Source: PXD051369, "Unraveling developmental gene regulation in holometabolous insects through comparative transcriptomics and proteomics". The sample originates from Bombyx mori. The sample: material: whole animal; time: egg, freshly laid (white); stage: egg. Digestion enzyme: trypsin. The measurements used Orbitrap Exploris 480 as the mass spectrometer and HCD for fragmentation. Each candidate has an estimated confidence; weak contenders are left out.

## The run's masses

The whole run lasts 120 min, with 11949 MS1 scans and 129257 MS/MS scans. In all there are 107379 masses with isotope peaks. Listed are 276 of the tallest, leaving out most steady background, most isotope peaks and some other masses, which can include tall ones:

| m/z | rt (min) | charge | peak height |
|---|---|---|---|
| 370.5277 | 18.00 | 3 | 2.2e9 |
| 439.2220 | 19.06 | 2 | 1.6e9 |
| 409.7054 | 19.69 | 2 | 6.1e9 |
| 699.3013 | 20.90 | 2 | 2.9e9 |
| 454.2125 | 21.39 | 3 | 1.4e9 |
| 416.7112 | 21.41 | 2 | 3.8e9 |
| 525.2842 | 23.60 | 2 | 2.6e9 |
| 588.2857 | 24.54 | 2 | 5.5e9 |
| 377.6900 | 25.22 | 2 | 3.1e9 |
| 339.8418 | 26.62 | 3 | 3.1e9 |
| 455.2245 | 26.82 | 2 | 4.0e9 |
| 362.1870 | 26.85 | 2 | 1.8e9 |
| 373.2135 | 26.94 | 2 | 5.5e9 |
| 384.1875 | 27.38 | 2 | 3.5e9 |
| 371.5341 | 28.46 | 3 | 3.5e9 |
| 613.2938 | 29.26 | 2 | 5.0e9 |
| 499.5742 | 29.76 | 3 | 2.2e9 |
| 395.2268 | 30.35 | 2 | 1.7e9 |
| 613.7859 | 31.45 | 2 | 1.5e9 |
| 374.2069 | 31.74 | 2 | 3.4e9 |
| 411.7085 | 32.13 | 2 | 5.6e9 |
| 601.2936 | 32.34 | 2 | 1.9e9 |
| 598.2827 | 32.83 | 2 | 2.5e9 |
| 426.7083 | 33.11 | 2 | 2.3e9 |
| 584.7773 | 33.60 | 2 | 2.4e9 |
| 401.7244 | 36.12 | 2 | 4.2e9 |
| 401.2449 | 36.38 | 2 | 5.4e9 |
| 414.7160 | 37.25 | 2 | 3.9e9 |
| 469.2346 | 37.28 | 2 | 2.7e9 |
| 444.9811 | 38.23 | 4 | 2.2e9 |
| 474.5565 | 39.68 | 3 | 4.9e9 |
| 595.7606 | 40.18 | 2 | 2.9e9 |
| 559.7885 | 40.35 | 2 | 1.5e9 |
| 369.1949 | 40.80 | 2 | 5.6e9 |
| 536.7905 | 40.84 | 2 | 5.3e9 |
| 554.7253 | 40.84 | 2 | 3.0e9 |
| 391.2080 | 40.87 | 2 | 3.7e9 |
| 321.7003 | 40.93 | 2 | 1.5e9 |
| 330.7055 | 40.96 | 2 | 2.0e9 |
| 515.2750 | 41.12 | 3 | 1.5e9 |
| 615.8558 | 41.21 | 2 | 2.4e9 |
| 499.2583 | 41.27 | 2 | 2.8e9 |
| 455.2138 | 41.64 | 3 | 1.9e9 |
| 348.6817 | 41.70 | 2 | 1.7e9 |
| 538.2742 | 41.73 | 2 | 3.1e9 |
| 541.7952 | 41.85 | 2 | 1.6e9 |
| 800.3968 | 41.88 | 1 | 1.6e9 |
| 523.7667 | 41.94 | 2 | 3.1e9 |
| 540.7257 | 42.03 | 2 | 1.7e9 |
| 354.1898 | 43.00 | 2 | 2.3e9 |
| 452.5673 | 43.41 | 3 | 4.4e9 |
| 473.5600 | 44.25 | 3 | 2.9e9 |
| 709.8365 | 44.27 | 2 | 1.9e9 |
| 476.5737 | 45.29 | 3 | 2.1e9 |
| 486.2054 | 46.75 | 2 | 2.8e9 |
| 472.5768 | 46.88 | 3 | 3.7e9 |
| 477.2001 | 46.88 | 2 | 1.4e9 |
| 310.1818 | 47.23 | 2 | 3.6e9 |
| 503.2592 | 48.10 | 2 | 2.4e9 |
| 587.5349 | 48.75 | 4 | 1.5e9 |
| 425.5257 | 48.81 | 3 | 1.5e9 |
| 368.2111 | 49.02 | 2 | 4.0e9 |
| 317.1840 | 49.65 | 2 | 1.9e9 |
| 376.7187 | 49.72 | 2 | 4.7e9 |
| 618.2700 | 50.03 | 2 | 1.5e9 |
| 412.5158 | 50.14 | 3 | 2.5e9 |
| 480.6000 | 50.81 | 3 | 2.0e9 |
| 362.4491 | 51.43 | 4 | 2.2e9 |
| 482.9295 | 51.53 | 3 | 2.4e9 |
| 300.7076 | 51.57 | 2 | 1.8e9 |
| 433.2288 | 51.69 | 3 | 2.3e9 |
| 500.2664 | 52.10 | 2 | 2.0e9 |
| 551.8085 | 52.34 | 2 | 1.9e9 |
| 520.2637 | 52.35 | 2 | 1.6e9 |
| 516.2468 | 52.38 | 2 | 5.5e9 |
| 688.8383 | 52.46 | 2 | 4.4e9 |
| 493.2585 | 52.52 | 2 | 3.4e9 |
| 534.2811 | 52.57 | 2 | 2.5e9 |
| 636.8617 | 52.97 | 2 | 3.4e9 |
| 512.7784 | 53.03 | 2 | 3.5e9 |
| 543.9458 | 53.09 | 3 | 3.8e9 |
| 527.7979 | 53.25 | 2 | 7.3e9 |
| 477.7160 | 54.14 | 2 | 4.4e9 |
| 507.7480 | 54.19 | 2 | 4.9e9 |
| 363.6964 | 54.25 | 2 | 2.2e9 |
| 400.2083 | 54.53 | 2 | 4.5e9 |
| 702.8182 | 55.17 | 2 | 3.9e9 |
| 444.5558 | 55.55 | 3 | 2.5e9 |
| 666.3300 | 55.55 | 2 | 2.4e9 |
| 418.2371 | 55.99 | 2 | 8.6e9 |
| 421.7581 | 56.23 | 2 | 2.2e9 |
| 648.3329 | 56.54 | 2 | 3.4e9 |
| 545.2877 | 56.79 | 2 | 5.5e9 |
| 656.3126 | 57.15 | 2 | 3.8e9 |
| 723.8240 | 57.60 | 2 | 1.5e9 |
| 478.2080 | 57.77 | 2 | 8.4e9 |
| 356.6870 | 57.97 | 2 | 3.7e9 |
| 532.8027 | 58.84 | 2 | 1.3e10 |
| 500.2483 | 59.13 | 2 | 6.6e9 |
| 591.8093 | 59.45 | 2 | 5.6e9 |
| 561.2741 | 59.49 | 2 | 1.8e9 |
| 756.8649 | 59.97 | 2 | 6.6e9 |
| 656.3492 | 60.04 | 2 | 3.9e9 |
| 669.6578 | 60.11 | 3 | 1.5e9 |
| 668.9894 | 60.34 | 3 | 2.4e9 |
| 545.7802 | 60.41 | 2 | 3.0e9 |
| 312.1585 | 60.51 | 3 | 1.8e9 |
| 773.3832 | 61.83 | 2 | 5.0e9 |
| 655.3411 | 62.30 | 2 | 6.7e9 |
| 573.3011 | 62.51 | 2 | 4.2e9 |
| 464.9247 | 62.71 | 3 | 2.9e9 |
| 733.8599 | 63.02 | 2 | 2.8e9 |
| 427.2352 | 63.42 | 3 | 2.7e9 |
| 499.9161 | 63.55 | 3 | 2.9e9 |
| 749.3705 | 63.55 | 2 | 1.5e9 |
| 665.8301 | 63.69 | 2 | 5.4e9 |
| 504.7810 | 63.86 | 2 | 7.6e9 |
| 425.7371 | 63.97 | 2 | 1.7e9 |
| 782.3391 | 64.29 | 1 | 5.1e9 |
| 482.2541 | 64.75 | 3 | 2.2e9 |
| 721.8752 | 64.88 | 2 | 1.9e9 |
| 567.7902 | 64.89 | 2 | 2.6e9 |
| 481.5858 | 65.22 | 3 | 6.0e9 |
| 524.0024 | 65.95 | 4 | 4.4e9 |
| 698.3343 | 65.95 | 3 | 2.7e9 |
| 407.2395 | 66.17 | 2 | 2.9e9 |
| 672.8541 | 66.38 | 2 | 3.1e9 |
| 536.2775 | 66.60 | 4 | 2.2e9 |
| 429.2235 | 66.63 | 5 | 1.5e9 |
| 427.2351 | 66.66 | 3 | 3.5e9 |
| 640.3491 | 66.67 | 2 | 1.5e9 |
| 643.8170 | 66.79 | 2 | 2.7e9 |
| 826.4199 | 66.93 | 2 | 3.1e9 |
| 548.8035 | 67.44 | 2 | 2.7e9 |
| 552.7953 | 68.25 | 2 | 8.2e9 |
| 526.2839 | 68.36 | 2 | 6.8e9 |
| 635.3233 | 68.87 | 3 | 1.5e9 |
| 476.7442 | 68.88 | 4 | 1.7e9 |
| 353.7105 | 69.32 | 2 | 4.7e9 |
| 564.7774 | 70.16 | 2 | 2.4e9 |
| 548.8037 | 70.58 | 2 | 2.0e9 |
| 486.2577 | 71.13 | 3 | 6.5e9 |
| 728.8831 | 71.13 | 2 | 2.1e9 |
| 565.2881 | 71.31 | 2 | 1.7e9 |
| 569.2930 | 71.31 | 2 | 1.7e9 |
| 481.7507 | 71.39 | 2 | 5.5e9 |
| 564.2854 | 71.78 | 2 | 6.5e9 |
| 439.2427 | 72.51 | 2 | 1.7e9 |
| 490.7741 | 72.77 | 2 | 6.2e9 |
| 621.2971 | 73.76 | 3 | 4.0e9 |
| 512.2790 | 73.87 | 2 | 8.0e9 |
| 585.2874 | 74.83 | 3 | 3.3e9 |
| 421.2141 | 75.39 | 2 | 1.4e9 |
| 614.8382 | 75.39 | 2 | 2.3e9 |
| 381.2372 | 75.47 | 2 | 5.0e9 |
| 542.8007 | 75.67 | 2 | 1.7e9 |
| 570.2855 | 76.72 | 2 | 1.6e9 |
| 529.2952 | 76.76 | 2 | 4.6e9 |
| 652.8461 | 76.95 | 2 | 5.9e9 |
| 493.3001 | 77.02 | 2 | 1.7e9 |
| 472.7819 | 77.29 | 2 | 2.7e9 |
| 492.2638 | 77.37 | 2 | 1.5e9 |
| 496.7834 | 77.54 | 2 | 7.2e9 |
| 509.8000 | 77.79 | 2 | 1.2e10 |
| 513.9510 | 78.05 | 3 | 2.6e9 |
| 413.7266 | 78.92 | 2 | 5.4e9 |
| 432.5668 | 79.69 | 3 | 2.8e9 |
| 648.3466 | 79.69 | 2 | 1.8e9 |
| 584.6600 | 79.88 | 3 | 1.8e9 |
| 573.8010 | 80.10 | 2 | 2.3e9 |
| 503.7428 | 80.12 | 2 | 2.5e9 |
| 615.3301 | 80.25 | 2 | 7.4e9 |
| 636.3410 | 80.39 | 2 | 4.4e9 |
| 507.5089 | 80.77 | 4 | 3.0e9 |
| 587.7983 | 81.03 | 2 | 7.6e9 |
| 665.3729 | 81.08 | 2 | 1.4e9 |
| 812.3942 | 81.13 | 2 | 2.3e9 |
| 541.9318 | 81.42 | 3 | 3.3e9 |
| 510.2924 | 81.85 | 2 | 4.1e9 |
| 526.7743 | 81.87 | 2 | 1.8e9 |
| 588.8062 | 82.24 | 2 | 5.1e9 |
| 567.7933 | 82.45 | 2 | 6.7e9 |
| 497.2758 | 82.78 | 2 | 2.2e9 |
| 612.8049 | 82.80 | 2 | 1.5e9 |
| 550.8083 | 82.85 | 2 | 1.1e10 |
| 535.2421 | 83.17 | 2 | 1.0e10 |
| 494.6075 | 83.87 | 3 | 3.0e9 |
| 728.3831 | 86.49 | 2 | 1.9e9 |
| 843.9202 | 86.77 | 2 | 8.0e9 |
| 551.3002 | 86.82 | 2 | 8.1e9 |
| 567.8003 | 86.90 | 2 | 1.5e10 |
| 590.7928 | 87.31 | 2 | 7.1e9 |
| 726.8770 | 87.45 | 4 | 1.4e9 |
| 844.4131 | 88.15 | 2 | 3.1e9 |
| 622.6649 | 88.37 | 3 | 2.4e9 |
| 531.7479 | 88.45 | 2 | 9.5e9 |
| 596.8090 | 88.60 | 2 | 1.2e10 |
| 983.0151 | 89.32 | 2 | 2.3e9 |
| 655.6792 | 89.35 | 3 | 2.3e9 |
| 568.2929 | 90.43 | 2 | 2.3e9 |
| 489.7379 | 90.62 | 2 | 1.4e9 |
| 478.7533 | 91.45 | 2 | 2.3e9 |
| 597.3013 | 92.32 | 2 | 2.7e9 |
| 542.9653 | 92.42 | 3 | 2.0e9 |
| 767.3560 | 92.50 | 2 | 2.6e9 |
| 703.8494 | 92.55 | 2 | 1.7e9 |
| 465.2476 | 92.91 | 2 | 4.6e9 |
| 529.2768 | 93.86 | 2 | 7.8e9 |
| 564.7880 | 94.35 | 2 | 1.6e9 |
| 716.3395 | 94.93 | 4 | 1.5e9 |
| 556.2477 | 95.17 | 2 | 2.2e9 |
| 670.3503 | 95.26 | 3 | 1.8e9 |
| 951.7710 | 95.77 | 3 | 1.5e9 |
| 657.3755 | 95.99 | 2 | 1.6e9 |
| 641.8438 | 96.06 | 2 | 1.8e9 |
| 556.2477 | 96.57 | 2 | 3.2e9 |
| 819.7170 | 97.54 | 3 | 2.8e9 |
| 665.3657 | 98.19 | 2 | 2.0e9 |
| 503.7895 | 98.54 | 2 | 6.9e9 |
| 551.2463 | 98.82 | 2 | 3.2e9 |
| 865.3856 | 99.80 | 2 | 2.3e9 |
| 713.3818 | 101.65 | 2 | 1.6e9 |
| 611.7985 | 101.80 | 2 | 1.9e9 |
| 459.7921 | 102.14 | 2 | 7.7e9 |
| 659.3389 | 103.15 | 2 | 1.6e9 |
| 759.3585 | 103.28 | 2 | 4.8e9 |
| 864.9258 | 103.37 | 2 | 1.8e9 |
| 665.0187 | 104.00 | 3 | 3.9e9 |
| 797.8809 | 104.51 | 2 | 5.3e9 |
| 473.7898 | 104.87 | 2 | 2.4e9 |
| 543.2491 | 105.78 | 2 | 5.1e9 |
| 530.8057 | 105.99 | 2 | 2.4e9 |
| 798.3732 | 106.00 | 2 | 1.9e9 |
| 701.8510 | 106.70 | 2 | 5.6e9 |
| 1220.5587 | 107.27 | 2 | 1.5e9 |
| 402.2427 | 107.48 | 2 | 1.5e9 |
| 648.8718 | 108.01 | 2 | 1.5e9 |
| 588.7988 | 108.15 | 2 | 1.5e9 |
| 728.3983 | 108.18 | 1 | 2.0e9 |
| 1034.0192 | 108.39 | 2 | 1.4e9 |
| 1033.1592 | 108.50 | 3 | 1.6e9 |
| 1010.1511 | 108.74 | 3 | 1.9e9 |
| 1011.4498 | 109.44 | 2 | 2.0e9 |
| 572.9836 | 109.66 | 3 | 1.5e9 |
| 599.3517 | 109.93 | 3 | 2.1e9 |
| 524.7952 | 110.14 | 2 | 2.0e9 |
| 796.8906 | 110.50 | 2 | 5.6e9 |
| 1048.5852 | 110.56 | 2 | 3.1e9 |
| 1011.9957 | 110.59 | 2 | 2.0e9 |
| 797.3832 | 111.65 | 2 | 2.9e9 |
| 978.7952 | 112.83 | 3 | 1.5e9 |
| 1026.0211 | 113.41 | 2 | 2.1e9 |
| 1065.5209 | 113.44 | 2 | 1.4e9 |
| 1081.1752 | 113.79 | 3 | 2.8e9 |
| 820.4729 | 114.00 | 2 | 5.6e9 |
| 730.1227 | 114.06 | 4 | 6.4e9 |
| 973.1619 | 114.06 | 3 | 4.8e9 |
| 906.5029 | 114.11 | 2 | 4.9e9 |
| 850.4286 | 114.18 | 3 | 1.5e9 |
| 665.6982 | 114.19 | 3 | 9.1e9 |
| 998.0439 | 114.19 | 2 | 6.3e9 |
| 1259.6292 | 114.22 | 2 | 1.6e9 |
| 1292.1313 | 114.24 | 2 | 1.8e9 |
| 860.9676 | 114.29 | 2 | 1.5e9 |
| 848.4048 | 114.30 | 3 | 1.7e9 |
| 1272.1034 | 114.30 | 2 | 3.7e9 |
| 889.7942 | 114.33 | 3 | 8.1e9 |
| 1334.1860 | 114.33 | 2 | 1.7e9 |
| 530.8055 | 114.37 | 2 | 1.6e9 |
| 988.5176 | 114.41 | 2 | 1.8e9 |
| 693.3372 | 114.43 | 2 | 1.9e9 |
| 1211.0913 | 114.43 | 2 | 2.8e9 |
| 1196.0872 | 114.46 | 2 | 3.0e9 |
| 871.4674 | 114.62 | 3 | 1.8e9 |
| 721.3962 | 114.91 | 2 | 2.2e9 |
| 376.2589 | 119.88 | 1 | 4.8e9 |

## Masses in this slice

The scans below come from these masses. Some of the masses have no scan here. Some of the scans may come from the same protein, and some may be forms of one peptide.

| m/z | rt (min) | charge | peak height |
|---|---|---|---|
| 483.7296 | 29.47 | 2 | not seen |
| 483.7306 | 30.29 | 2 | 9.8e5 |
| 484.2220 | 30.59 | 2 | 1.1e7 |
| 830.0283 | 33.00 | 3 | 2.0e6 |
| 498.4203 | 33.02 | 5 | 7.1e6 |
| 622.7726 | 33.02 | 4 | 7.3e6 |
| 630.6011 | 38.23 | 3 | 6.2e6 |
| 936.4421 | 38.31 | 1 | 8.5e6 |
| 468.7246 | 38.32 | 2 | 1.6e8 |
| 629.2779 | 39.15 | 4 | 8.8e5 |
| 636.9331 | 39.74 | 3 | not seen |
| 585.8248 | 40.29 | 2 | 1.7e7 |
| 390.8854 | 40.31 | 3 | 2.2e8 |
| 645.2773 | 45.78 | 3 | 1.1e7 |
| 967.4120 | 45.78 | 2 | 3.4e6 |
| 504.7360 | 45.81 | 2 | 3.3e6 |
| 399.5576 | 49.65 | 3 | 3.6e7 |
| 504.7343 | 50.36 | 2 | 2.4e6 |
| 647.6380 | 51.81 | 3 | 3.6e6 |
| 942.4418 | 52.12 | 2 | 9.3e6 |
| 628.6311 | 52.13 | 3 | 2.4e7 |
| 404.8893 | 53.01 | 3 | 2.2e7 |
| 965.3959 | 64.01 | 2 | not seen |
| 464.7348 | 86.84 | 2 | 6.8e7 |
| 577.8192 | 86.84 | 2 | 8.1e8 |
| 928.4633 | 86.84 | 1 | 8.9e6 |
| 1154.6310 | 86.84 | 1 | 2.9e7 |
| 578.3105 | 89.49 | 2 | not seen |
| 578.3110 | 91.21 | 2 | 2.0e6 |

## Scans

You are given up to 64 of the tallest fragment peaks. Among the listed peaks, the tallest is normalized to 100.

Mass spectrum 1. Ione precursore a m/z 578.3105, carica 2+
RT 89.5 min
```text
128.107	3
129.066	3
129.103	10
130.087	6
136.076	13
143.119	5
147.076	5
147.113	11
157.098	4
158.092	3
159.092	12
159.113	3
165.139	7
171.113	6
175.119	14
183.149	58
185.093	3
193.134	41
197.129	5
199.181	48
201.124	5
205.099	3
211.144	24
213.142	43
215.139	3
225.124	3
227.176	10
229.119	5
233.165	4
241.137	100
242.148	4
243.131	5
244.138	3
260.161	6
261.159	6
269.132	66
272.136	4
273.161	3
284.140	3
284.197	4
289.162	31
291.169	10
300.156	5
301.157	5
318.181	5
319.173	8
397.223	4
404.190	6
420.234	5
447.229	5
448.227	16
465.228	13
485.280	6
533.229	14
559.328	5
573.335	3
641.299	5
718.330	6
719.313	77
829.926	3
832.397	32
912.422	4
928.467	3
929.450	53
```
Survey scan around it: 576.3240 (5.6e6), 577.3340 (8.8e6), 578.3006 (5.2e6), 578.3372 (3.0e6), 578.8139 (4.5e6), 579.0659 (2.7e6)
Possible peptides:
1. LIPLWEN[Deamidated]NR: very strong
Source protein: Hemolymph protein (Q05432)
Fragment matches:
158.092,y1-NH3+
159.092,imm(W)
175.119,y1+
199.181,a2+
227.176,b2+
272.136,y2-NH3+
289.162,y2+
397.223,int PLW
404.190,y3+
465.228,y7++
533.229,y4+
719.313,y5+
832.397,y6+
912.422,y7-NH3+
929.450,y7+

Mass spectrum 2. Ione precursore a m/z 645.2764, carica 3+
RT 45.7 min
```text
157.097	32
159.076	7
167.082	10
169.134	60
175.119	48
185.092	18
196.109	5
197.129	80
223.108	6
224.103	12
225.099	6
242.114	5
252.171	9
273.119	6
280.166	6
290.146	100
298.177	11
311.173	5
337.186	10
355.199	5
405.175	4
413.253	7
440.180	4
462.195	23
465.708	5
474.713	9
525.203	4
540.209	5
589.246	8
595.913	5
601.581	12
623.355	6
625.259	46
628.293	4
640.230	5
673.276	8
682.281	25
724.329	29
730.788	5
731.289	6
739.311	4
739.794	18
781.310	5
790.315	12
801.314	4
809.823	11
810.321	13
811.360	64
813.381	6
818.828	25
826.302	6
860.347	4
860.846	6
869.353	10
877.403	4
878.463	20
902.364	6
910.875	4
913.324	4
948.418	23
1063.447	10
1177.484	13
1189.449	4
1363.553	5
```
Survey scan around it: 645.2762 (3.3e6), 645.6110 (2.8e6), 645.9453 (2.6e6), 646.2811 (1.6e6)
Possible peptides:
1. [Delta:H(2)C(2)]-LGTGTDGENDHSVYGDDR: strong
Source protein: Hemolymph protein (Q05432)
Fragment matches:
159.076,int GT
169.134,a2+
175.119,y1+
197.129,b2+
225.099,int HS
273.119,y2-NH3+
280.166,b3-H2O+
290.146,y2+
298.177,b3+
337.186,b4-H2O+
355.199,b4+
405.175,y3+
462.195,y4+
465.708,y8-H2O++
474.713,y8++
589.246,y10++
625.259,y5+
628.293,b7+
673.276,y12-H2O++
682.281,y12++
724.329,y6+
730.788,y13-H2O++
731.289,y13-H2O++ isotope
739.794,y13++
781.310,y14-H2O++
790.315,y14++
809.823,y15-H2O++
810.321,y15-NH3++
811.360,y7+
818.828,y15++
860.347,y16-H2O++
860.846,y16-NH3++
869.353,y16++
948.418,y8+
1063.447,y9+
1177.484,y10+
1363.553,y12+

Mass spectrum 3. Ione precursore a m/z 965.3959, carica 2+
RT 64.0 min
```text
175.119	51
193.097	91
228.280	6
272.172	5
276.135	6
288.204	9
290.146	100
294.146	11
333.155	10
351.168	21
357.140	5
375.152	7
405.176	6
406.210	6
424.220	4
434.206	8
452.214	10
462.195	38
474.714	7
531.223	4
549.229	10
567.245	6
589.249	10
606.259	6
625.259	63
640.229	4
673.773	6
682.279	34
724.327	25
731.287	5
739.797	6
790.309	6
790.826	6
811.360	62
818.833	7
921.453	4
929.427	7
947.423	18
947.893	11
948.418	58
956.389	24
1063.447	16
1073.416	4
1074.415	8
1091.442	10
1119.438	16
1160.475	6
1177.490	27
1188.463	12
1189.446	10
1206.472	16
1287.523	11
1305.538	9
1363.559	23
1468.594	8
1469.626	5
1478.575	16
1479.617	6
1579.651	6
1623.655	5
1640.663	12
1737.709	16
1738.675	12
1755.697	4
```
Possible peptides: unassigned

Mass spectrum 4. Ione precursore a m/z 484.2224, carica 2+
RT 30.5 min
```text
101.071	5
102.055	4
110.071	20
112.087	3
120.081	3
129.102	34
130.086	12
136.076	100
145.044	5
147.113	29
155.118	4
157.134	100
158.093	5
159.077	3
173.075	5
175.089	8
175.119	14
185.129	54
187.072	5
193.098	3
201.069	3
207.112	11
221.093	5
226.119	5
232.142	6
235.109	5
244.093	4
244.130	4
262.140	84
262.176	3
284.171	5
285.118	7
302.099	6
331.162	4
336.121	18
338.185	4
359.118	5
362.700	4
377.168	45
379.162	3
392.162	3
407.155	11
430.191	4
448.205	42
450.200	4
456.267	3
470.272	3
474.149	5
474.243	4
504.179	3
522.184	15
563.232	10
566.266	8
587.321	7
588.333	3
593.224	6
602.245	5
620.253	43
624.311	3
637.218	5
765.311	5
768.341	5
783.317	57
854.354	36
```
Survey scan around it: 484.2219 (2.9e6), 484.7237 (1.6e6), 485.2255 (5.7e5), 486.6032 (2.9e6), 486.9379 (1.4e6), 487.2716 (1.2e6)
Possible peptides:
1. IAYGDAN[Deamidated]DK: very strong
Source protein: Hemolymph protein (Q05432)
Fragment matches:
129.102,y1-H2O+
130.086,y1-NH3+
136.076,imm(Y)
147.113,y1+
157.134,a2+
159.077,int DA-CO
185.129,b2+
187.072,int DA
193.098,int YG-CO
207.112,int AY-CO
221.093,int YG
235.109,int AY
244.093,int GDA
244.130,y2-H2O+
262.140,y2+
302.099,int DAN[Deamidated]
336.121,int YGD
359.118,int GDAN[Deamidated]
377.168,y3+
392.162,y7++
407.155,int AYGD
430.191,y4-H2O+
448.205,y4+
563.232,y5+
602.245,y6-H2O+
620.253,y6+
765.311,y7-H2O+
783.317,y7+
854.354,y8+

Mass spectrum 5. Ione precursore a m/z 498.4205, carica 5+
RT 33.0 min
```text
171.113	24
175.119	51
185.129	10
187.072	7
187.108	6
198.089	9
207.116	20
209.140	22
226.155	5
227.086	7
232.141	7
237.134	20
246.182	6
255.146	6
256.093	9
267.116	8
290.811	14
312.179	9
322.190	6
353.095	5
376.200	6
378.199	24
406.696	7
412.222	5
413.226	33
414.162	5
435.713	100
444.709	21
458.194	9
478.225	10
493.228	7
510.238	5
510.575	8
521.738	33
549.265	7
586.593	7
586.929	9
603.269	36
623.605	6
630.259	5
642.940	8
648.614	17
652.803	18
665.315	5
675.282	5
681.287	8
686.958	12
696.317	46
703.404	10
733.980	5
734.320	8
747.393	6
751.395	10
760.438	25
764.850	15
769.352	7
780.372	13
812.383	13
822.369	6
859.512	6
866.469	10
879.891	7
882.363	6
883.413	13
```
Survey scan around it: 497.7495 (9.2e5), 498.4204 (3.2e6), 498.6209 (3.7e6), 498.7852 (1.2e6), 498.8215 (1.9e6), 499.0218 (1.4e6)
Possible peptides:
1. LGTGTDGENDHSVYGDDRADTHR: very strong
Source protein: Hemolymph protein (Q05432)
Fragment matches:
171.113,b2+
175.119,y1+
187.072,int GE
187.108,int SV
207.116,y3++
290.811,y7+++
312.179,y2+
378.199,y6++
412.222,b5-H2O+
413.226,y3+
435.713,y7++
493.228,y8++
510.238,y13+++
510.575,y13+++ isotope
521.738,y9++
586.593,y15+++
586.929,y15+++ isotope
603.269,y10++
648.614,y17+++
652.803,y11++
686.958,y18+++
696.317,y12++
764.850,y13++
822.369,y14++

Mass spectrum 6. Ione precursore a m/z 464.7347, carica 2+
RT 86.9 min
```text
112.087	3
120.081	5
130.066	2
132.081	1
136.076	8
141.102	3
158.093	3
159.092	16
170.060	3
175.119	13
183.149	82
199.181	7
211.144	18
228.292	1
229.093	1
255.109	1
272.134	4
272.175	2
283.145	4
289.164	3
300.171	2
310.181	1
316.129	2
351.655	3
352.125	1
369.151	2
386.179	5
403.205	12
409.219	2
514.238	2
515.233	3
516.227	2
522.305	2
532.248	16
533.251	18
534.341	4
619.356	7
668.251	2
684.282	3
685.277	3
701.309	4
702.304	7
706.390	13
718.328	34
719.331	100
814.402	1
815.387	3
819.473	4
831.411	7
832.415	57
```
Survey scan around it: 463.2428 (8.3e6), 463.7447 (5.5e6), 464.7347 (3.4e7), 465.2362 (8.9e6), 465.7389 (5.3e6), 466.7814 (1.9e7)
Possible peptides:
1. PLWENNR: very strong
Source protein: Hemolymph protein (Q05432)
Fragment matches:
112.087,imm(R-NH3)
158.093,y1-NH3+
159.092,imm(W)
175.119,y1+
183.149,a2+
211.144,b2+
229.093,int NN
272.134,y2-NH3+
272.175,int LW-CO
289.164,y2+
300.171,int LW
316.129,int WE
386.179,y3-NH3+
403.205,y3+
514.238,y4-H2O+
532.248,y4+
718.328,y5+
831.411,y6+

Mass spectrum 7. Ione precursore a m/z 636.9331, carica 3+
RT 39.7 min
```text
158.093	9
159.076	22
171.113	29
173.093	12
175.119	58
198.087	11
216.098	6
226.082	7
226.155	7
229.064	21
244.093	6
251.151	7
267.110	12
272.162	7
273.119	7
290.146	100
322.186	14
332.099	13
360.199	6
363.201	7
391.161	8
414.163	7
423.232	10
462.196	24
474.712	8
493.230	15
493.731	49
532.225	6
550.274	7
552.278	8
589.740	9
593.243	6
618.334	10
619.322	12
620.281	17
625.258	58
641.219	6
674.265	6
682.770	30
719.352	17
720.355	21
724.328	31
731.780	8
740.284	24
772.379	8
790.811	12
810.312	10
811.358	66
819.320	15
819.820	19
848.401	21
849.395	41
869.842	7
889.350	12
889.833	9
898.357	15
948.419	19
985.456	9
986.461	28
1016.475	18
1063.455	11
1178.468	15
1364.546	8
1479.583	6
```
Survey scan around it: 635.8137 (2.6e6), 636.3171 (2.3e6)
Against scan 2, this peptide measures about 25.03 Da lighter. Recurring here: that scan's y2+, y4+, y5+, y6+, y7+, y8+, y8++ and y9+.
Possible peptides:
1. LGTGTDGEN[Deamidated]DHSVYGDDR: very strong
Source protein: Hemolymph protein (Q05432)
Fragment matches:
158.093,y1-NH3+
159.076,int GT
171.113,b2+
175.119,y1+
198.087,int GTG-H2O
216.098,int GTG
272.162,b3+
273.119,y2-NH3+
290.146,y2+
462.196,y4+
474.712,y8++
532.225,y9++
589.740,y10++
593.243,b12++
625.258,y5+
674.265,y12-NH3++
682.770,y12++
724.328,y6+
731.780,y13-NH3++
740.284,y13++
790.811,y14++
811.358,y7+
819.320,y15++
819.820,y15++ isotope
869.842,y16++
889.350,y17-H2O++
889.833,y17-NH3++
898.357,y17++
948.419,y8+
1063.455,y9+
1178.468,y10+
1364.546,y12+

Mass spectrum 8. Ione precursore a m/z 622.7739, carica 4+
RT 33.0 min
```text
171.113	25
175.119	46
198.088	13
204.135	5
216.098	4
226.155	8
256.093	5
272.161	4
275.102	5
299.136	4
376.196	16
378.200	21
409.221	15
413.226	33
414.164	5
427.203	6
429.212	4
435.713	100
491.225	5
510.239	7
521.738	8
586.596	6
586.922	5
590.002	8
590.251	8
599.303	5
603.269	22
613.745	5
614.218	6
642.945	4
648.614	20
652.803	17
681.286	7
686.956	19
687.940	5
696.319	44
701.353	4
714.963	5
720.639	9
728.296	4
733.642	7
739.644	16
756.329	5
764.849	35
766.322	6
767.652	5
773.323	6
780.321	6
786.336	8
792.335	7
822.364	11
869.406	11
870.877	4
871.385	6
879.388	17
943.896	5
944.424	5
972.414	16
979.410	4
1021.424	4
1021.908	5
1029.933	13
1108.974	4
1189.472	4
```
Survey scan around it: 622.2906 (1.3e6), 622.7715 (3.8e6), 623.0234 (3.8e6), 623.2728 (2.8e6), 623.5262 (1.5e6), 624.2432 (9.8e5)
The same neutral mass as scan 5, in a different charge state and at about the same time. The peaks in common include that scan's y11++, y12++, y13++, y13+++, y14++, y15+++, y17+++ and y18+++.
Possible peptides:
1. LGTGTDGENDHSVYGDDRADTHR: very strong
Source protein: Hemolymph protein (Q05432)
Fragment matches:
171.113,b2+
175.119,y1+
198.088,int GTG-H2O
216.098,int GTG
272.161,b3+
378.200,y6++
413.226,y3+
427.203,y7-NH3++
435.713,y7++
510.239,y13+++
521.738,y9++
586.596,y15+++
603.269,y10++
648.614,y17+++
652.803,y11++
686.956,y18+++
696.319,y12++
720.639,y19+++
739.644,y20+++
756.329,y13-NH3++
764.849,y13++
773.323,y21+++
792.335,y22+++
822.364,y14++
870.877,y15-NH3++
871.385,y15-NH3++ isotope
879.388,y15++
972.414,y17++
1021.424,y18-NH3++
1029.933,y18++
1108.974,y20++

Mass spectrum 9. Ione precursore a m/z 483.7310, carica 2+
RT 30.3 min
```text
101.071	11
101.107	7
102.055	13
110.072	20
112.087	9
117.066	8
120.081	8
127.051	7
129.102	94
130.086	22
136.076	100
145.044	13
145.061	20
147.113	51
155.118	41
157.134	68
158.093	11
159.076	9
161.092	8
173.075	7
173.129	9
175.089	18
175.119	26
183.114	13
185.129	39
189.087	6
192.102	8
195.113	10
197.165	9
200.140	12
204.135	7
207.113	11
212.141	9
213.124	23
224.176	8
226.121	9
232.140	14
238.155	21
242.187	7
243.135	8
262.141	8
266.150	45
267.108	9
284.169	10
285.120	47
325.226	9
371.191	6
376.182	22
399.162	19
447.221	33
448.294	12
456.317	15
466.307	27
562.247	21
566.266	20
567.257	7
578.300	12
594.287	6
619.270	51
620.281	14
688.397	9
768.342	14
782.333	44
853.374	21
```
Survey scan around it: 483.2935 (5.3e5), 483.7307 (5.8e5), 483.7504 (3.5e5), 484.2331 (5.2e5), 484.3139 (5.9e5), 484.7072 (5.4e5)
Against scan 4, this peptide measures about 0.98 Da lighter. Recurring here: scan 4's b2+, y1+ and y2+. Shifted by that mass: scan 4's y3+ to 376.182, y4+ to 447.221, y5+ to 562.247, y6+ to 619.270, y7+ to 782.333.
Possible peptides:
1. IAYGDANDK: very strong
Source protein: Hemolymph protein (Q05432)
Fragment matches:
101.107,imm(K)
129.102,y1-H2O+
130.086,y1-NH3+
136.076,imm(Y)
147.113,y1+
157.134,a2+
185.129,b2+
262.141,y2+
376.182,y3+
447.221,y4+
562.247,y5+
619.270,y6+
782.333,y7+
853.374,y8+

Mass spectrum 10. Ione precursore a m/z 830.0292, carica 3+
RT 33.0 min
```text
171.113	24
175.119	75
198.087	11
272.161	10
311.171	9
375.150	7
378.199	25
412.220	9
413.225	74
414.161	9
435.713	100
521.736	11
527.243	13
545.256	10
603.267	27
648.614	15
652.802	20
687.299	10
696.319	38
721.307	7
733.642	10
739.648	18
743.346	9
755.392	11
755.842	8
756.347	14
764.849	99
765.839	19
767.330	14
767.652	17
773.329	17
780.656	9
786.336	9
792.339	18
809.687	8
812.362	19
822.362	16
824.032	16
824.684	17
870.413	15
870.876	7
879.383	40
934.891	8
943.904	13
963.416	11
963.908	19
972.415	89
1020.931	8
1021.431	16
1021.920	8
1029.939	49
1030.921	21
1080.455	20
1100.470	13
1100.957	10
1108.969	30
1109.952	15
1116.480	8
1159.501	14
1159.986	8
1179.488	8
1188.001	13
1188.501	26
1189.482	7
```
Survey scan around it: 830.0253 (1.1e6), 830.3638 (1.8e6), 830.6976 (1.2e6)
Same neutral mass as scan 5, at another charge and at about the same time. Recurring here: scan 5's y6++, y7++, y9++, y10++, y11++, y12++, y13++ and y14++.
Possible peptides:
1. LGTGTDGENDHSVYGDDRADTHR: very strong
Source protein: Hemolymph protein (Q05432)
Fragment matches:
171.113,b2+
175.119,y1+
272.161,b3+
311.171,b4-H2O+
375.150,int TGTD
378.199,y6++
412.220,b5-H2O+
413.225,y3+
435.713,y7++
521.736,y9++
527.243,b6-H2O+
545.256,b6+
603.267,y10++
652.802,y11++
696.319,y12++
739.648,y20+++
755.392,y6+
755.842,y13-H2O++
756.347,y13-H2O++ isotope
764.849,y13++
773.329,y21+++
792.339,y22+++
822.362,y14++
824.032,prec-H2O+++
870.413,y7+
870.876,y15-NH3++
879.383,y15++
934.891,y16-H2O++
943.904,y16++
963.416,y17-H2O++
963.908,y17-NH3++
972.415,y17++
1020.931,y18-H2O++
1021.431,y18-H2O++ isotope
1080.455,y19++
1108.969,y20++
1179.488,y22-NH3++
1188.001,y22++
1188.501,y10-NH3+

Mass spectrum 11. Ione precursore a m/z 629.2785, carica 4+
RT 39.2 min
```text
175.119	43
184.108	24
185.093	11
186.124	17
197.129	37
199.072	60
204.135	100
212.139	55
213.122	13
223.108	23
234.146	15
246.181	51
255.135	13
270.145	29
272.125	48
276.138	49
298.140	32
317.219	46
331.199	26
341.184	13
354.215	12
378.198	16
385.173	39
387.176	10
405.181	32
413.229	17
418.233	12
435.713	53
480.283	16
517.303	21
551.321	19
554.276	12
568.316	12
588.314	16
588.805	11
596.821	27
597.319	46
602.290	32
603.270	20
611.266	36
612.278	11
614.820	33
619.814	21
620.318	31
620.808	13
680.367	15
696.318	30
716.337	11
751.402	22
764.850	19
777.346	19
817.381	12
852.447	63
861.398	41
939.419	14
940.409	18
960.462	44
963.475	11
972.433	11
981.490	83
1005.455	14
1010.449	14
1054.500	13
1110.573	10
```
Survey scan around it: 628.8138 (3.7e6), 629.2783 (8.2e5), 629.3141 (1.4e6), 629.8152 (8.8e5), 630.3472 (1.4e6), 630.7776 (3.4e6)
Possible peptides:
1. [Delta:H(2)C(2)]-LGTGTDGENDHSVYGDDRADTHR: very weak
Source protein: Hemolymph protein (Q05432), if the peptide is right
Fragment matches:
175.119,y1+
197.129,b2+
378.198,y6++
413.229,y3+
435.713,y7++
603.270,y10++
696.318,y12++
764.850,y13++

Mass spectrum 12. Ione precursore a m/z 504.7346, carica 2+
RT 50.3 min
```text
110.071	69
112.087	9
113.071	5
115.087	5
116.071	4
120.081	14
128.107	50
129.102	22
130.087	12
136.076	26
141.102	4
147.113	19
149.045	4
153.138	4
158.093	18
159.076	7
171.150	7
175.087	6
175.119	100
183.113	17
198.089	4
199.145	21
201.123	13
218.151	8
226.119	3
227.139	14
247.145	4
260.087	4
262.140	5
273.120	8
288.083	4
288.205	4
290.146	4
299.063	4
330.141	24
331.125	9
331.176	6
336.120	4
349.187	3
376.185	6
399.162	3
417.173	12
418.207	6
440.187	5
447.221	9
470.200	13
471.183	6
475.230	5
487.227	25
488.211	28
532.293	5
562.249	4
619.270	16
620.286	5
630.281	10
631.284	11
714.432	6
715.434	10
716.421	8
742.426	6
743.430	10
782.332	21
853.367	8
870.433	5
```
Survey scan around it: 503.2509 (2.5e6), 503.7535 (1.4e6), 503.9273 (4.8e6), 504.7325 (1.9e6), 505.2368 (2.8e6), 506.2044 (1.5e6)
Against scan 9, the neutral mass is about 42.01 Da heavier. The peaks in common include scan 9's y1+, y2+, y3+, y6+, y7+ and y8+. Moved by the same mass: scan 9's b2+ to 227.139.
Possible peptides:
1. [Acetyl]-IAYGDANDK: strong
Source protein: Hemolymph protein (Q05432)
Fragment matches:
128.107,a1+
129.102,y1-H2O+
130.087,y1-NH3+
136.076,imm(Y)
147.113,y1+
199.145,a2+
227.139,b2+
262.140,y2+
336.120,int YGD
376.185,y3+
447.221,b4+
562.249,b5+
619.270,y6+
782.332,y7+
853.367,y8+

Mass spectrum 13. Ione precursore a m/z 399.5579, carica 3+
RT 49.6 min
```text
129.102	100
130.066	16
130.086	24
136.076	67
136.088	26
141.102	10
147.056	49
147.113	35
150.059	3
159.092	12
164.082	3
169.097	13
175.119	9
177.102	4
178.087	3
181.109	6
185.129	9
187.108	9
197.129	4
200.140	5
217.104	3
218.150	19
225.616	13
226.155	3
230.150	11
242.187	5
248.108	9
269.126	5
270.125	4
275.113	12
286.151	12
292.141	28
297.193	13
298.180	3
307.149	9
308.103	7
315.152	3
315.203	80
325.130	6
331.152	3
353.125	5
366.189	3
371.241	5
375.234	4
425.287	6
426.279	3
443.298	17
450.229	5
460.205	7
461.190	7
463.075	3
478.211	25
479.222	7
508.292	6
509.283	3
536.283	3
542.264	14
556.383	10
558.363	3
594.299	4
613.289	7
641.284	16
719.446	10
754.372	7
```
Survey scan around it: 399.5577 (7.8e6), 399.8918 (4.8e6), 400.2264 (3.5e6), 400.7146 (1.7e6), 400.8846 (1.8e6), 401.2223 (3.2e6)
Possible peptides:
1. [Delta:H(2)C(2)]-HQWYLKPAK: strong
Source protein: Hemolymph protein (Q05432)
Fragment matches:
129.102,y1-H2O+
130.086,y1-NH3+
136.076,imm(Y)
136.088,a1+
141.102,int PA-CO
147.113,y1+
159.092,imm(W)
164.082,b1+
169.097,int PA
200.140,y2-H2O+
218.150,y2+
226.155,int KP
242.187,int LK
275.113,b2-NH3+
292.141,b2+
297.193,y3-H2O+
298.180,y3-NH3+
315.203,y3+
425.287,y4-H2O+
443.298,y4+
450.229,a3+
460.205,b3-H2O+
461.190,b3-NH3+
478.211,int QWY
556.383,y5+
613.289,a4+
641.284,b4+
719.446,y6+
754.372,b5+

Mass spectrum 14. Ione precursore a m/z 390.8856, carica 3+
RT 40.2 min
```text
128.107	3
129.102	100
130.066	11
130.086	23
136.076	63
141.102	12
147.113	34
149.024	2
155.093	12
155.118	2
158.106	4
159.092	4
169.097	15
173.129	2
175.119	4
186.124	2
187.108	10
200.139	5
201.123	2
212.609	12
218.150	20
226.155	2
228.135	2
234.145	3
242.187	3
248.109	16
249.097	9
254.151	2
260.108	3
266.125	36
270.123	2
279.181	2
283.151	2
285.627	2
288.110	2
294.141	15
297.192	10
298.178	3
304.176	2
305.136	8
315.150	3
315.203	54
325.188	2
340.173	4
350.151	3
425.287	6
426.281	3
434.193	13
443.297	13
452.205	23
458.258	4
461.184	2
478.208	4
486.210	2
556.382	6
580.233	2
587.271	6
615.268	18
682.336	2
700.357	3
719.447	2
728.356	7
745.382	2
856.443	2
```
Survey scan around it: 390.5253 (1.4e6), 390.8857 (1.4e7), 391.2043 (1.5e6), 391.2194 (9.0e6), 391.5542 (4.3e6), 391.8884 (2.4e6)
Compared with scan 13, the neutral mass is about 26.02 Da lighter. The peaks in common include scan 13's y1+, y2+, y3+, y4+, y5+ and y6+. Moved by the same mass: that scan's b2+ to 266.125, b4+ to 615.268, b5+ to 728.356.
Possible peptides:
1. HQWYLKPAK: very strong
Source protein: Hemolymph protein (Q05432)
Fragment matches:
129.102,y1-H2O+
130.086,y1-NH3+
136.076,imm(Y)
141.102,int PA-CO
147.113,y1+
158.106,y3++
159.092,imm(W)
169.097,int PA
200.139,y2-H2O+
201.123,y2-NH3+
218.150,y2+
226.155,int KP
242.187,int LK
249.097,b2-NH3+
266.125,b2+
297.192,y3-H2O+
298.178,y3-NH3+
315.203,y3+
350.151,int WY
425.287,y4-H2O+
434.193,b3-H2O+
443.297,y4+
452.205,b3+
478.208,int QWY
556.382,y5+
587.271,a4+
615.268,b4+
700.357,a5+
719.447,y6+
728.356,b5+
856.443,b6+

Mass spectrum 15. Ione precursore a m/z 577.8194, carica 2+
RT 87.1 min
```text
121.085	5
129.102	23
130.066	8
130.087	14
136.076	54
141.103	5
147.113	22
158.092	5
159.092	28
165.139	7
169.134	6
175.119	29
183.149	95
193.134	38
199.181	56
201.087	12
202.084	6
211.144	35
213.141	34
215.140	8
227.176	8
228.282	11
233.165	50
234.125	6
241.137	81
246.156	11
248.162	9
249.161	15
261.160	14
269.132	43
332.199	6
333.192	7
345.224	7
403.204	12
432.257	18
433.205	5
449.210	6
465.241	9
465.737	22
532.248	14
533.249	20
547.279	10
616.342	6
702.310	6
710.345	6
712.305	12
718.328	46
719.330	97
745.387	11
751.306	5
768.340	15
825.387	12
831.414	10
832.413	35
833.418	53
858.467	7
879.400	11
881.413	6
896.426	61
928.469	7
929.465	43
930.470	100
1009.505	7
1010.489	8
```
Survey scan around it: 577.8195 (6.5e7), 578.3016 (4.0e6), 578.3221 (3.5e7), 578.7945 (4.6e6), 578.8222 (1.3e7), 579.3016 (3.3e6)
Relative to scan 1, the neutral mass is about 0.98 Da lighter. The peaks in common include scan 1's b2+ and y1+. Moved by the same mass: that scan's y3+ to 403.204, y4+ to 532.248, y5+ to 718.328, y6+ to 831.414, y7+ to 928.469.
Possible peptides:
1. LIPLWENNR: strong
Source protein: Hemolymph protein (Q05432)
Fragment matches:
158.092,y1-NH3+
159.092,imm(W)
175.119,y1+
199.181,a2+
227.176,b2+
403.204,y3+
532.248,y4+
718.328,y5+
831.414,y6+
928.469,y7+

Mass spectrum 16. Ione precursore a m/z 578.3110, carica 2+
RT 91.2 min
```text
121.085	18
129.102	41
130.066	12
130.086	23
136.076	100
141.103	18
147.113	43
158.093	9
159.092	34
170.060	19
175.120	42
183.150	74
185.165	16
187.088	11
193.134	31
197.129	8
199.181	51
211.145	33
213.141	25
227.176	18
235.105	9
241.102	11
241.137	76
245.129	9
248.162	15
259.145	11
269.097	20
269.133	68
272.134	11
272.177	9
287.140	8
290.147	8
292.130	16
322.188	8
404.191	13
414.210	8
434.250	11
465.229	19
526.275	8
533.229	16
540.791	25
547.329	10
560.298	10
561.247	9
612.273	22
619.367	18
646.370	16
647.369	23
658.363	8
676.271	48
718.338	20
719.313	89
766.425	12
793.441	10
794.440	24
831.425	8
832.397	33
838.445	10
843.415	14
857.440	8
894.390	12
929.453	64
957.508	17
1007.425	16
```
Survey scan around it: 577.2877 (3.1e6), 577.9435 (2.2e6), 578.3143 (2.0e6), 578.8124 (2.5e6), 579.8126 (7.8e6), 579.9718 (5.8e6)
The same precursor as scan 1, but 2 min later. A modification may sit on another residue here, which would move the fragments between the two sites. Shared peaks include scan 1's b2+, y1+, y3+, y4+, y5+, y6+, y7+ and y7++.
Possible peptides:
1. LIPLWENN[Deamidated]R: strong
Source protein: Hemolymph protein (Q05432)
Fragment matches:
158.093,y1-NH3+
159.092,imm(W)
175.120,y1+
199.181,a2+
227.176,b2+
290.147,y2+
404.191,y3+
465.229,y7++
533.229,y4+
719.313,y5+
832.397,y6+
929.453,y7+

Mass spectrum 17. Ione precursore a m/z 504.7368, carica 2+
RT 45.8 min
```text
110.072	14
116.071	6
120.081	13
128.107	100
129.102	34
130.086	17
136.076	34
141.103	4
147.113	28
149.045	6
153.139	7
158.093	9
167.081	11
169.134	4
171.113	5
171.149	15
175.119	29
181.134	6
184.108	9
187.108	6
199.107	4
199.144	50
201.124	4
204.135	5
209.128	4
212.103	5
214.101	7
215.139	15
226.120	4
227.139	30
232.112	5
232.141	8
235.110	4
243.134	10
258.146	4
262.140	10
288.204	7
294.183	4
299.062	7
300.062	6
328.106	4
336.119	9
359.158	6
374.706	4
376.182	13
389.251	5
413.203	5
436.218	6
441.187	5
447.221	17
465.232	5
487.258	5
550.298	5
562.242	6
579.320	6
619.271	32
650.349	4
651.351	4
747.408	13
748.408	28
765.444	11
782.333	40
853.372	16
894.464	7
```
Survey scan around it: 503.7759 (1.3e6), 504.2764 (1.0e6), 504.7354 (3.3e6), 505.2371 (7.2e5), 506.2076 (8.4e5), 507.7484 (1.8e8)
Same precursor as scan 12, but 5 min earlier. The peaks in common include scan 12's b2+, b4+, y1+, y2+, y3+, y6+, y7+ and y8+.
Possible peptides:
1. [Acetyl]-IAYGDANDK: strong
Source protein: Hemolymph protein (Q05432)
Fragment matches:
128.107,a1+
129.102,y1-H2O+
130.086,y1-NH3+
136.076,imm(Y)
147.113,y1+
199.144,a2+
209.128,b2-H2O+
227.139,b2+
262.140,y2+
336.119,int YGD
359.158,y3-NH3+
376.182,y3+
447.221,b4+
619.271,y6+
782.333,y7+
853.372,y8+

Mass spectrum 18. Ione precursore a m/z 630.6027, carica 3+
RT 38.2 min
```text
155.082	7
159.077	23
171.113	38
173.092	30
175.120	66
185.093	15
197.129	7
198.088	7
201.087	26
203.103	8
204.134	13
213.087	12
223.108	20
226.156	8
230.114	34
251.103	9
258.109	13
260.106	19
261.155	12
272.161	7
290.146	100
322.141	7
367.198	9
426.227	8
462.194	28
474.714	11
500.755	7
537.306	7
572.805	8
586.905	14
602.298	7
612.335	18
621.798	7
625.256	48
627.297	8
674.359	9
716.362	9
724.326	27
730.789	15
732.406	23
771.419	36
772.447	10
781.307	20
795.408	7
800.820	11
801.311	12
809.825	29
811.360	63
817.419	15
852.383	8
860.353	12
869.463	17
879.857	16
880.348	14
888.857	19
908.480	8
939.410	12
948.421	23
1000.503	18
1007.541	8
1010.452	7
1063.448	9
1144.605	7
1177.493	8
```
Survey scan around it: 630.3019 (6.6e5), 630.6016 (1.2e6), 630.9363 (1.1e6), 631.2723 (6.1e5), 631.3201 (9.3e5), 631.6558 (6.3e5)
Compared with scan 7, this peptide measures about 18.99 Da lighter. Recurring here: scan 7's y2+, y4+, y5+, y6+, y7+, y8+, y8++ and y9+. Shifted by that mass, divided by the ion's charge: that scan's y13++ to 730.789, y14++ to 781.307, y15++ to 809.825, y16++ to 860.353, y17++ to 888.857.
Possible peptides:
1. LGTGTD[Dehydrated]GENDHSVYGDDR: weak
2. LGTGTDGE[Dehydrated]NDHSVYGDDR: very weak
The doubt is over which residue is modified.
Source protein: Hemolymph protein (Q05432)
Fragment matches under the best match:
159.077,int GT
171.113,b2+
175.120,y1+
272.161,b3+
290.146,y2+
462.194,y4+
474.714,y8++
625.256,y5+
724.326,y6+
730.789,y13++
781.307,y14++
801.311,y15-NH3++
809.825,y15++
811.360,y7+
860.353,y16++
879.857,y17-H2O++
880.348,y17-NH3++
888.857,y17++
948.421,y8+
1063.448,y9+
1177.493,y10+

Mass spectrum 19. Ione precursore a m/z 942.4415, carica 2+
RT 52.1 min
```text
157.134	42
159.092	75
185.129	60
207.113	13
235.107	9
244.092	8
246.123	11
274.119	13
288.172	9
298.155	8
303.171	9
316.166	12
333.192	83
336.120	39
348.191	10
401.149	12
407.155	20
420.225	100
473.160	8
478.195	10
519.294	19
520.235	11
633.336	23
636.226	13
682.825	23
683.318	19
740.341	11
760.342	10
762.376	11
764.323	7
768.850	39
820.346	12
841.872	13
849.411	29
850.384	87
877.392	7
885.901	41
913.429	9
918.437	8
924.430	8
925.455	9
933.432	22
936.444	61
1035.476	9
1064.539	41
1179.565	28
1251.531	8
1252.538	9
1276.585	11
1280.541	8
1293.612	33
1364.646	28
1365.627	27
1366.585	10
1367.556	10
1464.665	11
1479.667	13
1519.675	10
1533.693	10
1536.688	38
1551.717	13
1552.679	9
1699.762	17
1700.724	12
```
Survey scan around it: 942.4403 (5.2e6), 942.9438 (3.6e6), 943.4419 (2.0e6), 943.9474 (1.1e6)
Compared with scan 9, this peptide measures about 917.42 Da heavier. The peaks in common include scan 9's b2+. Shifted by that mass: scan 9's y1+ to 1064.539 (y9+ here), y2+ to 1179.565 (y10+ here), y3+ to 1293.612 (y11+ here), y4+ to 1364.646 (y12+ here), y5+ to 1479.667 (y13+ here).
Possible peptides:
1. IAYGDANDKSSENVSWK: very strong
Source protein: Hemolymph protein (Q05432)
Fragment matches:
157.134,a2+
159.092,imm(W)
185.129,b2+
207.113,int AY-CO
235.107,int AY
244.092,int EN
246.123,int SW-CO
274.119,int SW
316.166,y2-NH3+
333.192,y2+
336.120,int YGD
348.191,b3+
407.155,int AYGD
420.225,y3+
519.294,y4+
633.336,y5+
682.825,y12++
740.341,y13++
760.342,y14-NH3++
762.376,y6+
768.850,y14++
820.346,b8+
841.872,y15-NH3++
849.411,y7+
850.384,y15++
877.392,y16-NH3++
885.901,y16++
918.437,y8-H2O+
933.432,prec-H2O++
936.444,y8+
1035.476,b10+
1064.539,y9+
1179.565,y10+
1276.585,y11-NH3+
1293.612,y11+
1364.646,y12+
1464.665,b14+
1479.667,y13+
1519.675,y14-NH3+
1533.693,b15-H2O+
1536.688,y14+
1699.762,y15+

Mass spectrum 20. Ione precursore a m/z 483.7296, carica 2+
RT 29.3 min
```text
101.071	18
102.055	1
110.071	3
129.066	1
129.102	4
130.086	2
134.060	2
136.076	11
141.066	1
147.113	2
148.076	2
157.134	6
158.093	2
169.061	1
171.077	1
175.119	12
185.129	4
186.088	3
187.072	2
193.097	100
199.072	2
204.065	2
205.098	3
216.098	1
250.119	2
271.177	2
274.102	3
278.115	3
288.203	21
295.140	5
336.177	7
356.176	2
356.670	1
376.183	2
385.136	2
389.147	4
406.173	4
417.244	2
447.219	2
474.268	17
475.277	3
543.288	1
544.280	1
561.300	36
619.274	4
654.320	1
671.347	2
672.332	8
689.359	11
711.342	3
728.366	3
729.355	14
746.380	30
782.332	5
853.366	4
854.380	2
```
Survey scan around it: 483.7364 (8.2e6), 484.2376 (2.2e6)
Same precursor as scan 9. Recurring here: that scan's b2+, y1+, y3+, y4+, y6+, y7+ and y8+.
Possible peptides:
1. IAYGDANDK: strong
Source protein: Hemolymph protein (Q05432)
Fragment matches:
129.102,y1-H2O+
130.086,y1-NH3+
136.076,imm(Y)
147.113,y1+
157.134,a2+
185.129,b2+
376.183,y3+
447.219,y4+
619.274,y6+
782.332,y7+
853.366,y8+

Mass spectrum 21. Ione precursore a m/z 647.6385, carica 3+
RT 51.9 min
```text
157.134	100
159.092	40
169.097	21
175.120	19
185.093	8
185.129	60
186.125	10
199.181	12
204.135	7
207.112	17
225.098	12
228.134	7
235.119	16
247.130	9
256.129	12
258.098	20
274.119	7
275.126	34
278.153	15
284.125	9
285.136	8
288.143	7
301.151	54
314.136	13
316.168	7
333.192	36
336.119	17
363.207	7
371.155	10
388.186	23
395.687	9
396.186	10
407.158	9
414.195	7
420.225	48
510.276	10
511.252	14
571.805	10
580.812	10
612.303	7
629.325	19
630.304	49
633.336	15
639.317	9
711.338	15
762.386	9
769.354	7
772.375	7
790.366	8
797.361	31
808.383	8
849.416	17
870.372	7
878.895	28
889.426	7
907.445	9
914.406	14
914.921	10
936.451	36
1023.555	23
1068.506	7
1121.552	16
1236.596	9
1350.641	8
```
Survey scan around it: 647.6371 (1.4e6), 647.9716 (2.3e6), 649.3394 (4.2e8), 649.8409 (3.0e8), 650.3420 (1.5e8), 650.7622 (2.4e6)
Relative to scan 19, this peptide measures about 57.03 Da heavier. Shared peaks include scan 19's b2+, y2+, y3+, y5+, y6+, y7+ and y8+. Moved by the same mass, divided by the ion's charge: that scan's y9+ to 1121.552, y10+ to 1236.596, y11+ to 1350.641, y12++ to 711.338, y14++ to 797.361.
Possible peptides:
1. IAYGDANDK[Carbamidomethyl]SSENVSWK: strong
Source protein: Hemolymph protein (Q05432)
Fragment matches:
157.134,a2+
159.092,imm(W)
185.129,b2+
274.119,int SW
301.151,int DK[Carbamidomethyl]
316.168,y2-NH3+
333.192,y2+
336.119,int YGD
388.186,int DK[Carbamidomethyl]S
407.158,int AYGD
420.225,y3+
633.336,y5+
711.338,y12++
762.386,y6+
797.361,y14++
849.416,y7+
870.372,y15-NH3++
878.895,y15++
914.406,y16++
936.451,y8+
1121.552,y9+
1236.596,y10+
1350.641,y11+

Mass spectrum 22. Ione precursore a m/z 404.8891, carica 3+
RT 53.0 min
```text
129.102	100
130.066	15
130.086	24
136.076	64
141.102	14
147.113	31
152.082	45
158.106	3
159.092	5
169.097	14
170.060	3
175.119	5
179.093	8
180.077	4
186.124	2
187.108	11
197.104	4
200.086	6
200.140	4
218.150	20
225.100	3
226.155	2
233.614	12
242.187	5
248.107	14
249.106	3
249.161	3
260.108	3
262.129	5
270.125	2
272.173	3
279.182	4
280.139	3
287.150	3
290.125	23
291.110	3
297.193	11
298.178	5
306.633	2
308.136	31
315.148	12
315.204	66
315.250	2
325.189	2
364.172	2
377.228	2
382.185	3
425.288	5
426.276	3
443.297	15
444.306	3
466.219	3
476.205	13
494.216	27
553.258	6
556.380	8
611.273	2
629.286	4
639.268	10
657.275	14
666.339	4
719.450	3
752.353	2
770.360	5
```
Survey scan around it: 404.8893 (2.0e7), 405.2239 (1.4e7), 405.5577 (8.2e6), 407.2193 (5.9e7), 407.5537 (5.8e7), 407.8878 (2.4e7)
Compared with scan 14, the neutral mass is about 42.01 Da heavier. The peaks in common include scan 14's y1+, y2+, y3+, y3++, y4+, y5+ and y6+. Moved by the same mass: scan 14's b2+ to 308.136, b3+ to 494.216, b4+ to 657.275, b5+ to 770.360.
Possible peptides:
1. [Acetyl]-HQWYLKPAK: strong
Source protein: Hemolymph protein (Q05432)
Fragment matches:
129.102,y1-H2O+
130.086,y1-NH3+
136.076,imm(Y)
141.102,int PA-CO
147.113,y1+
152.082,a1+
158.106,y3++
159.092,imm(W)
169.097,int PA
180.077,b1+
200.140,y2-H2O+
218.150,y2+
226.155,int KP
242.187,int LK
280.139,a2+
287.150,int QW-CO
290.125,b2-H2O+
291.110,b2-NH3+
297.193,y3-H2O+
298.178,y3-NH3+
308.136,b2+
315.148,int QW
315.204,y3+
425.288,y4-H2O+
426.276,y4-NH3+
443.297,y4+
466.219,a3+
476.205,b3-H2O+
494.216,b3+
556.380,y5+
629.286,a4+
639.268,b4-H2O+
657.275,b4+
719.450,y6+
752.353,b5-H2O+
770.360,b5+

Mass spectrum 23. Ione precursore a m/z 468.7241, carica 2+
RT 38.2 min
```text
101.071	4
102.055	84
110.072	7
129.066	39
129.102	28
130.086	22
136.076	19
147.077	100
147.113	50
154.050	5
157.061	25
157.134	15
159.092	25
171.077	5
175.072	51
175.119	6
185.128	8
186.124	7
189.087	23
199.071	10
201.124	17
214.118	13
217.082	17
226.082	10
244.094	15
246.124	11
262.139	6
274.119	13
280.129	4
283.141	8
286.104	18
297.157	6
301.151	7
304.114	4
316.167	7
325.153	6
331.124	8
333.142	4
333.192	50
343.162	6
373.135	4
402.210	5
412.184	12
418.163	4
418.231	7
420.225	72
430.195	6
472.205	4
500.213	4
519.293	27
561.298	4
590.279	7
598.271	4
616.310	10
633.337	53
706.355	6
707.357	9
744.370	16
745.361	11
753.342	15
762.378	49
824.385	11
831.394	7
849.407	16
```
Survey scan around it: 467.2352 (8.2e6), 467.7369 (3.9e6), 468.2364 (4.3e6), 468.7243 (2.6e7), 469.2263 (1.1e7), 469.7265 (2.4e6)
Compared with scan 19, the neutral mass is about 947.43 Da lighter. Shared peaks include that scan's y2+, y3+, y4+, y5+, y6+ and y7+.
Possible peptides:
1. SSENVSWK: very strong
Source protein: Hemolymph protein (Q05432)
Fragment matches:
102.055,imm(E)
129.102,y1-H2O+
130.086,y1-NH3+
147.077,a2+
147.113,y1+
157.061,b2-H2O+
159.092,imm(W)
175.072,b2+
186.124,int NV-CO
189.087,int SE-CO
199.071,int SE-H2O
214.118,int NV
217.082,int SE
226.082,int EN-H2O
244.094,int EN
246.124,int SW-CO
274.119,int SW
283.141,int NVS-H2O
286.104,b3-H2O+
301.151,int NVS
304.114,b3+
316.167,y2-NH3+
325.153,int ENV-H2O
331.124,int SEN
333.192,y2+
343.162,int ENV
402.210,y3-H2O+
420.225,y3+
430.195,int SENV
519.293,y4+
616.310,y5-NH3+
633.337,y5+
744.370,y6-H2O+
762.378,y6+
831.394,y7-H2O+
849.407,y7+

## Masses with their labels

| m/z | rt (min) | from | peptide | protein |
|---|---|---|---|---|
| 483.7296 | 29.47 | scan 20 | IAYGDANDK | Hemolymph protein (Q05432) |
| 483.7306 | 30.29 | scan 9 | IAYGDANDK | Hemolymph protein (Q05432) |
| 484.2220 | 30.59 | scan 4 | IAYGDAN[Deamidated]DK | Hemolymph protein (Q05432) |
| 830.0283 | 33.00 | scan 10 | LGTGTDGENDHSVYGDDRADTHR | Hemolymph protein (Q05432) |
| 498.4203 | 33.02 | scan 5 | LGTGTDGENDHSVYGDDRADTHR | Hemolymph protein (Q05432) |
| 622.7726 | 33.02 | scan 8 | LGTGTDGENDHSVYGDDRADTHR | Hemolymph protein (Q05432) |
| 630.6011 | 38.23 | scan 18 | LGTGTD[Dehydrated]GENDHSVYGDDR (site uncertain) | Hemolymph protein (Q05432) |
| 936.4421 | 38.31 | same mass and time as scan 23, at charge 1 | SSENVSWK | Hemolymph protein (Q05432) |
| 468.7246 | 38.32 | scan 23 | SSENVSWK | Hemolymph protein (Q05432) |
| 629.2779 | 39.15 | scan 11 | [Delta:H(2)C(2)]-LGTGTDGENDHSVYGDDRADTHR (only a guess) | Hemolymph protein (Q05432), if the peptide is right |
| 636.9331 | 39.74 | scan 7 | LGTGTDGEN[Deamidated]DHSVYGDDR | Hemolymph protein (Q05432) |
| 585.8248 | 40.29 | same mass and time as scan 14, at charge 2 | HQWYLKPAK | Hemolymph protein (Q05432) |
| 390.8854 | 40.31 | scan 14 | HQWYLKPAK | Hemolymph protein (Q05432) |
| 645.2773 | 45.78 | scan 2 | [Delta:H(2)C(2)]-LGTGTDGENDHSVYGDDR | Hemolymph protein (Q05432) |
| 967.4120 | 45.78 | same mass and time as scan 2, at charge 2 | [Delta:H(2)C(2)]-LGTGTDGENDHSVYGDDR | Hemolymph protein (Q05432) |
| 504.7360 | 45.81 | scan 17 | [Acetyl]-IAYGDANDK | Hemolymph protein (Q05432) |
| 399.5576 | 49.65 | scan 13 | [Delta:H(2)C(2)]-HQWYLKPAK | Hemolymph protein (Q05432) |
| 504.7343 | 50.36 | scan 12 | [Acetyl]-IAYGDANDK | Hemolymph protein (Q05432) |
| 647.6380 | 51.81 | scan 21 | IAYGDANDK[Carbamidomethyl]SSENVSWK | Hemolymph protein (Q05432) |
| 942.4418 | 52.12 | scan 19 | IAYGDANDKSSENVSWK | Hemolymph protein (Q05432) |
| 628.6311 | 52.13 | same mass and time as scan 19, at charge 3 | IAYGDANDKSSENVSWK | Hemolymph protein (Q05432) |
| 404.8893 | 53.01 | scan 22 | [Acetyl]-HQWYLKPAK | Hemolymph protein (Q05432) |
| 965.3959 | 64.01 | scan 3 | unlabelled | - |
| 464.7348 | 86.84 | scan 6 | PLWENNR | Hemolymph protein (Q05432) |
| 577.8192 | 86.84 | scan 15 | LIPLWENNR | Hemolymph protein (Q05432) |
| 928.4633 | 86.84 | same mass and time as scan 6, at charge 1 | PLWENNR | Hemolymph protein (Q05432) |
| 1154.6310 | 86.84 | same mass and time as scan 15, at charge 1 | LIPLWENNR | Hemolymph protein (Q05432) |
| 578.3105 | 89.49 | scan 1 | LIPLWEN[Deamidated]NR | Hemolymph protein (Q05432) |
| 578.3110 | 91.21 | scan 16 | LIPLWENN[Deamidated]R | Hemolymph protein (Q05432) |

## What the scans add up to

- Scans 1, 2, 4, 5, 6, 7, 8, 9, 10, 12, 13, 14, 15, 16, 17, 18, 19, 20, 21, 22 and 23: 8 peptides of Hemolymph protein (Q05432). These scans cover residues 136-161 and 177-208 of its 262 residues. Scan 11 may belong here too.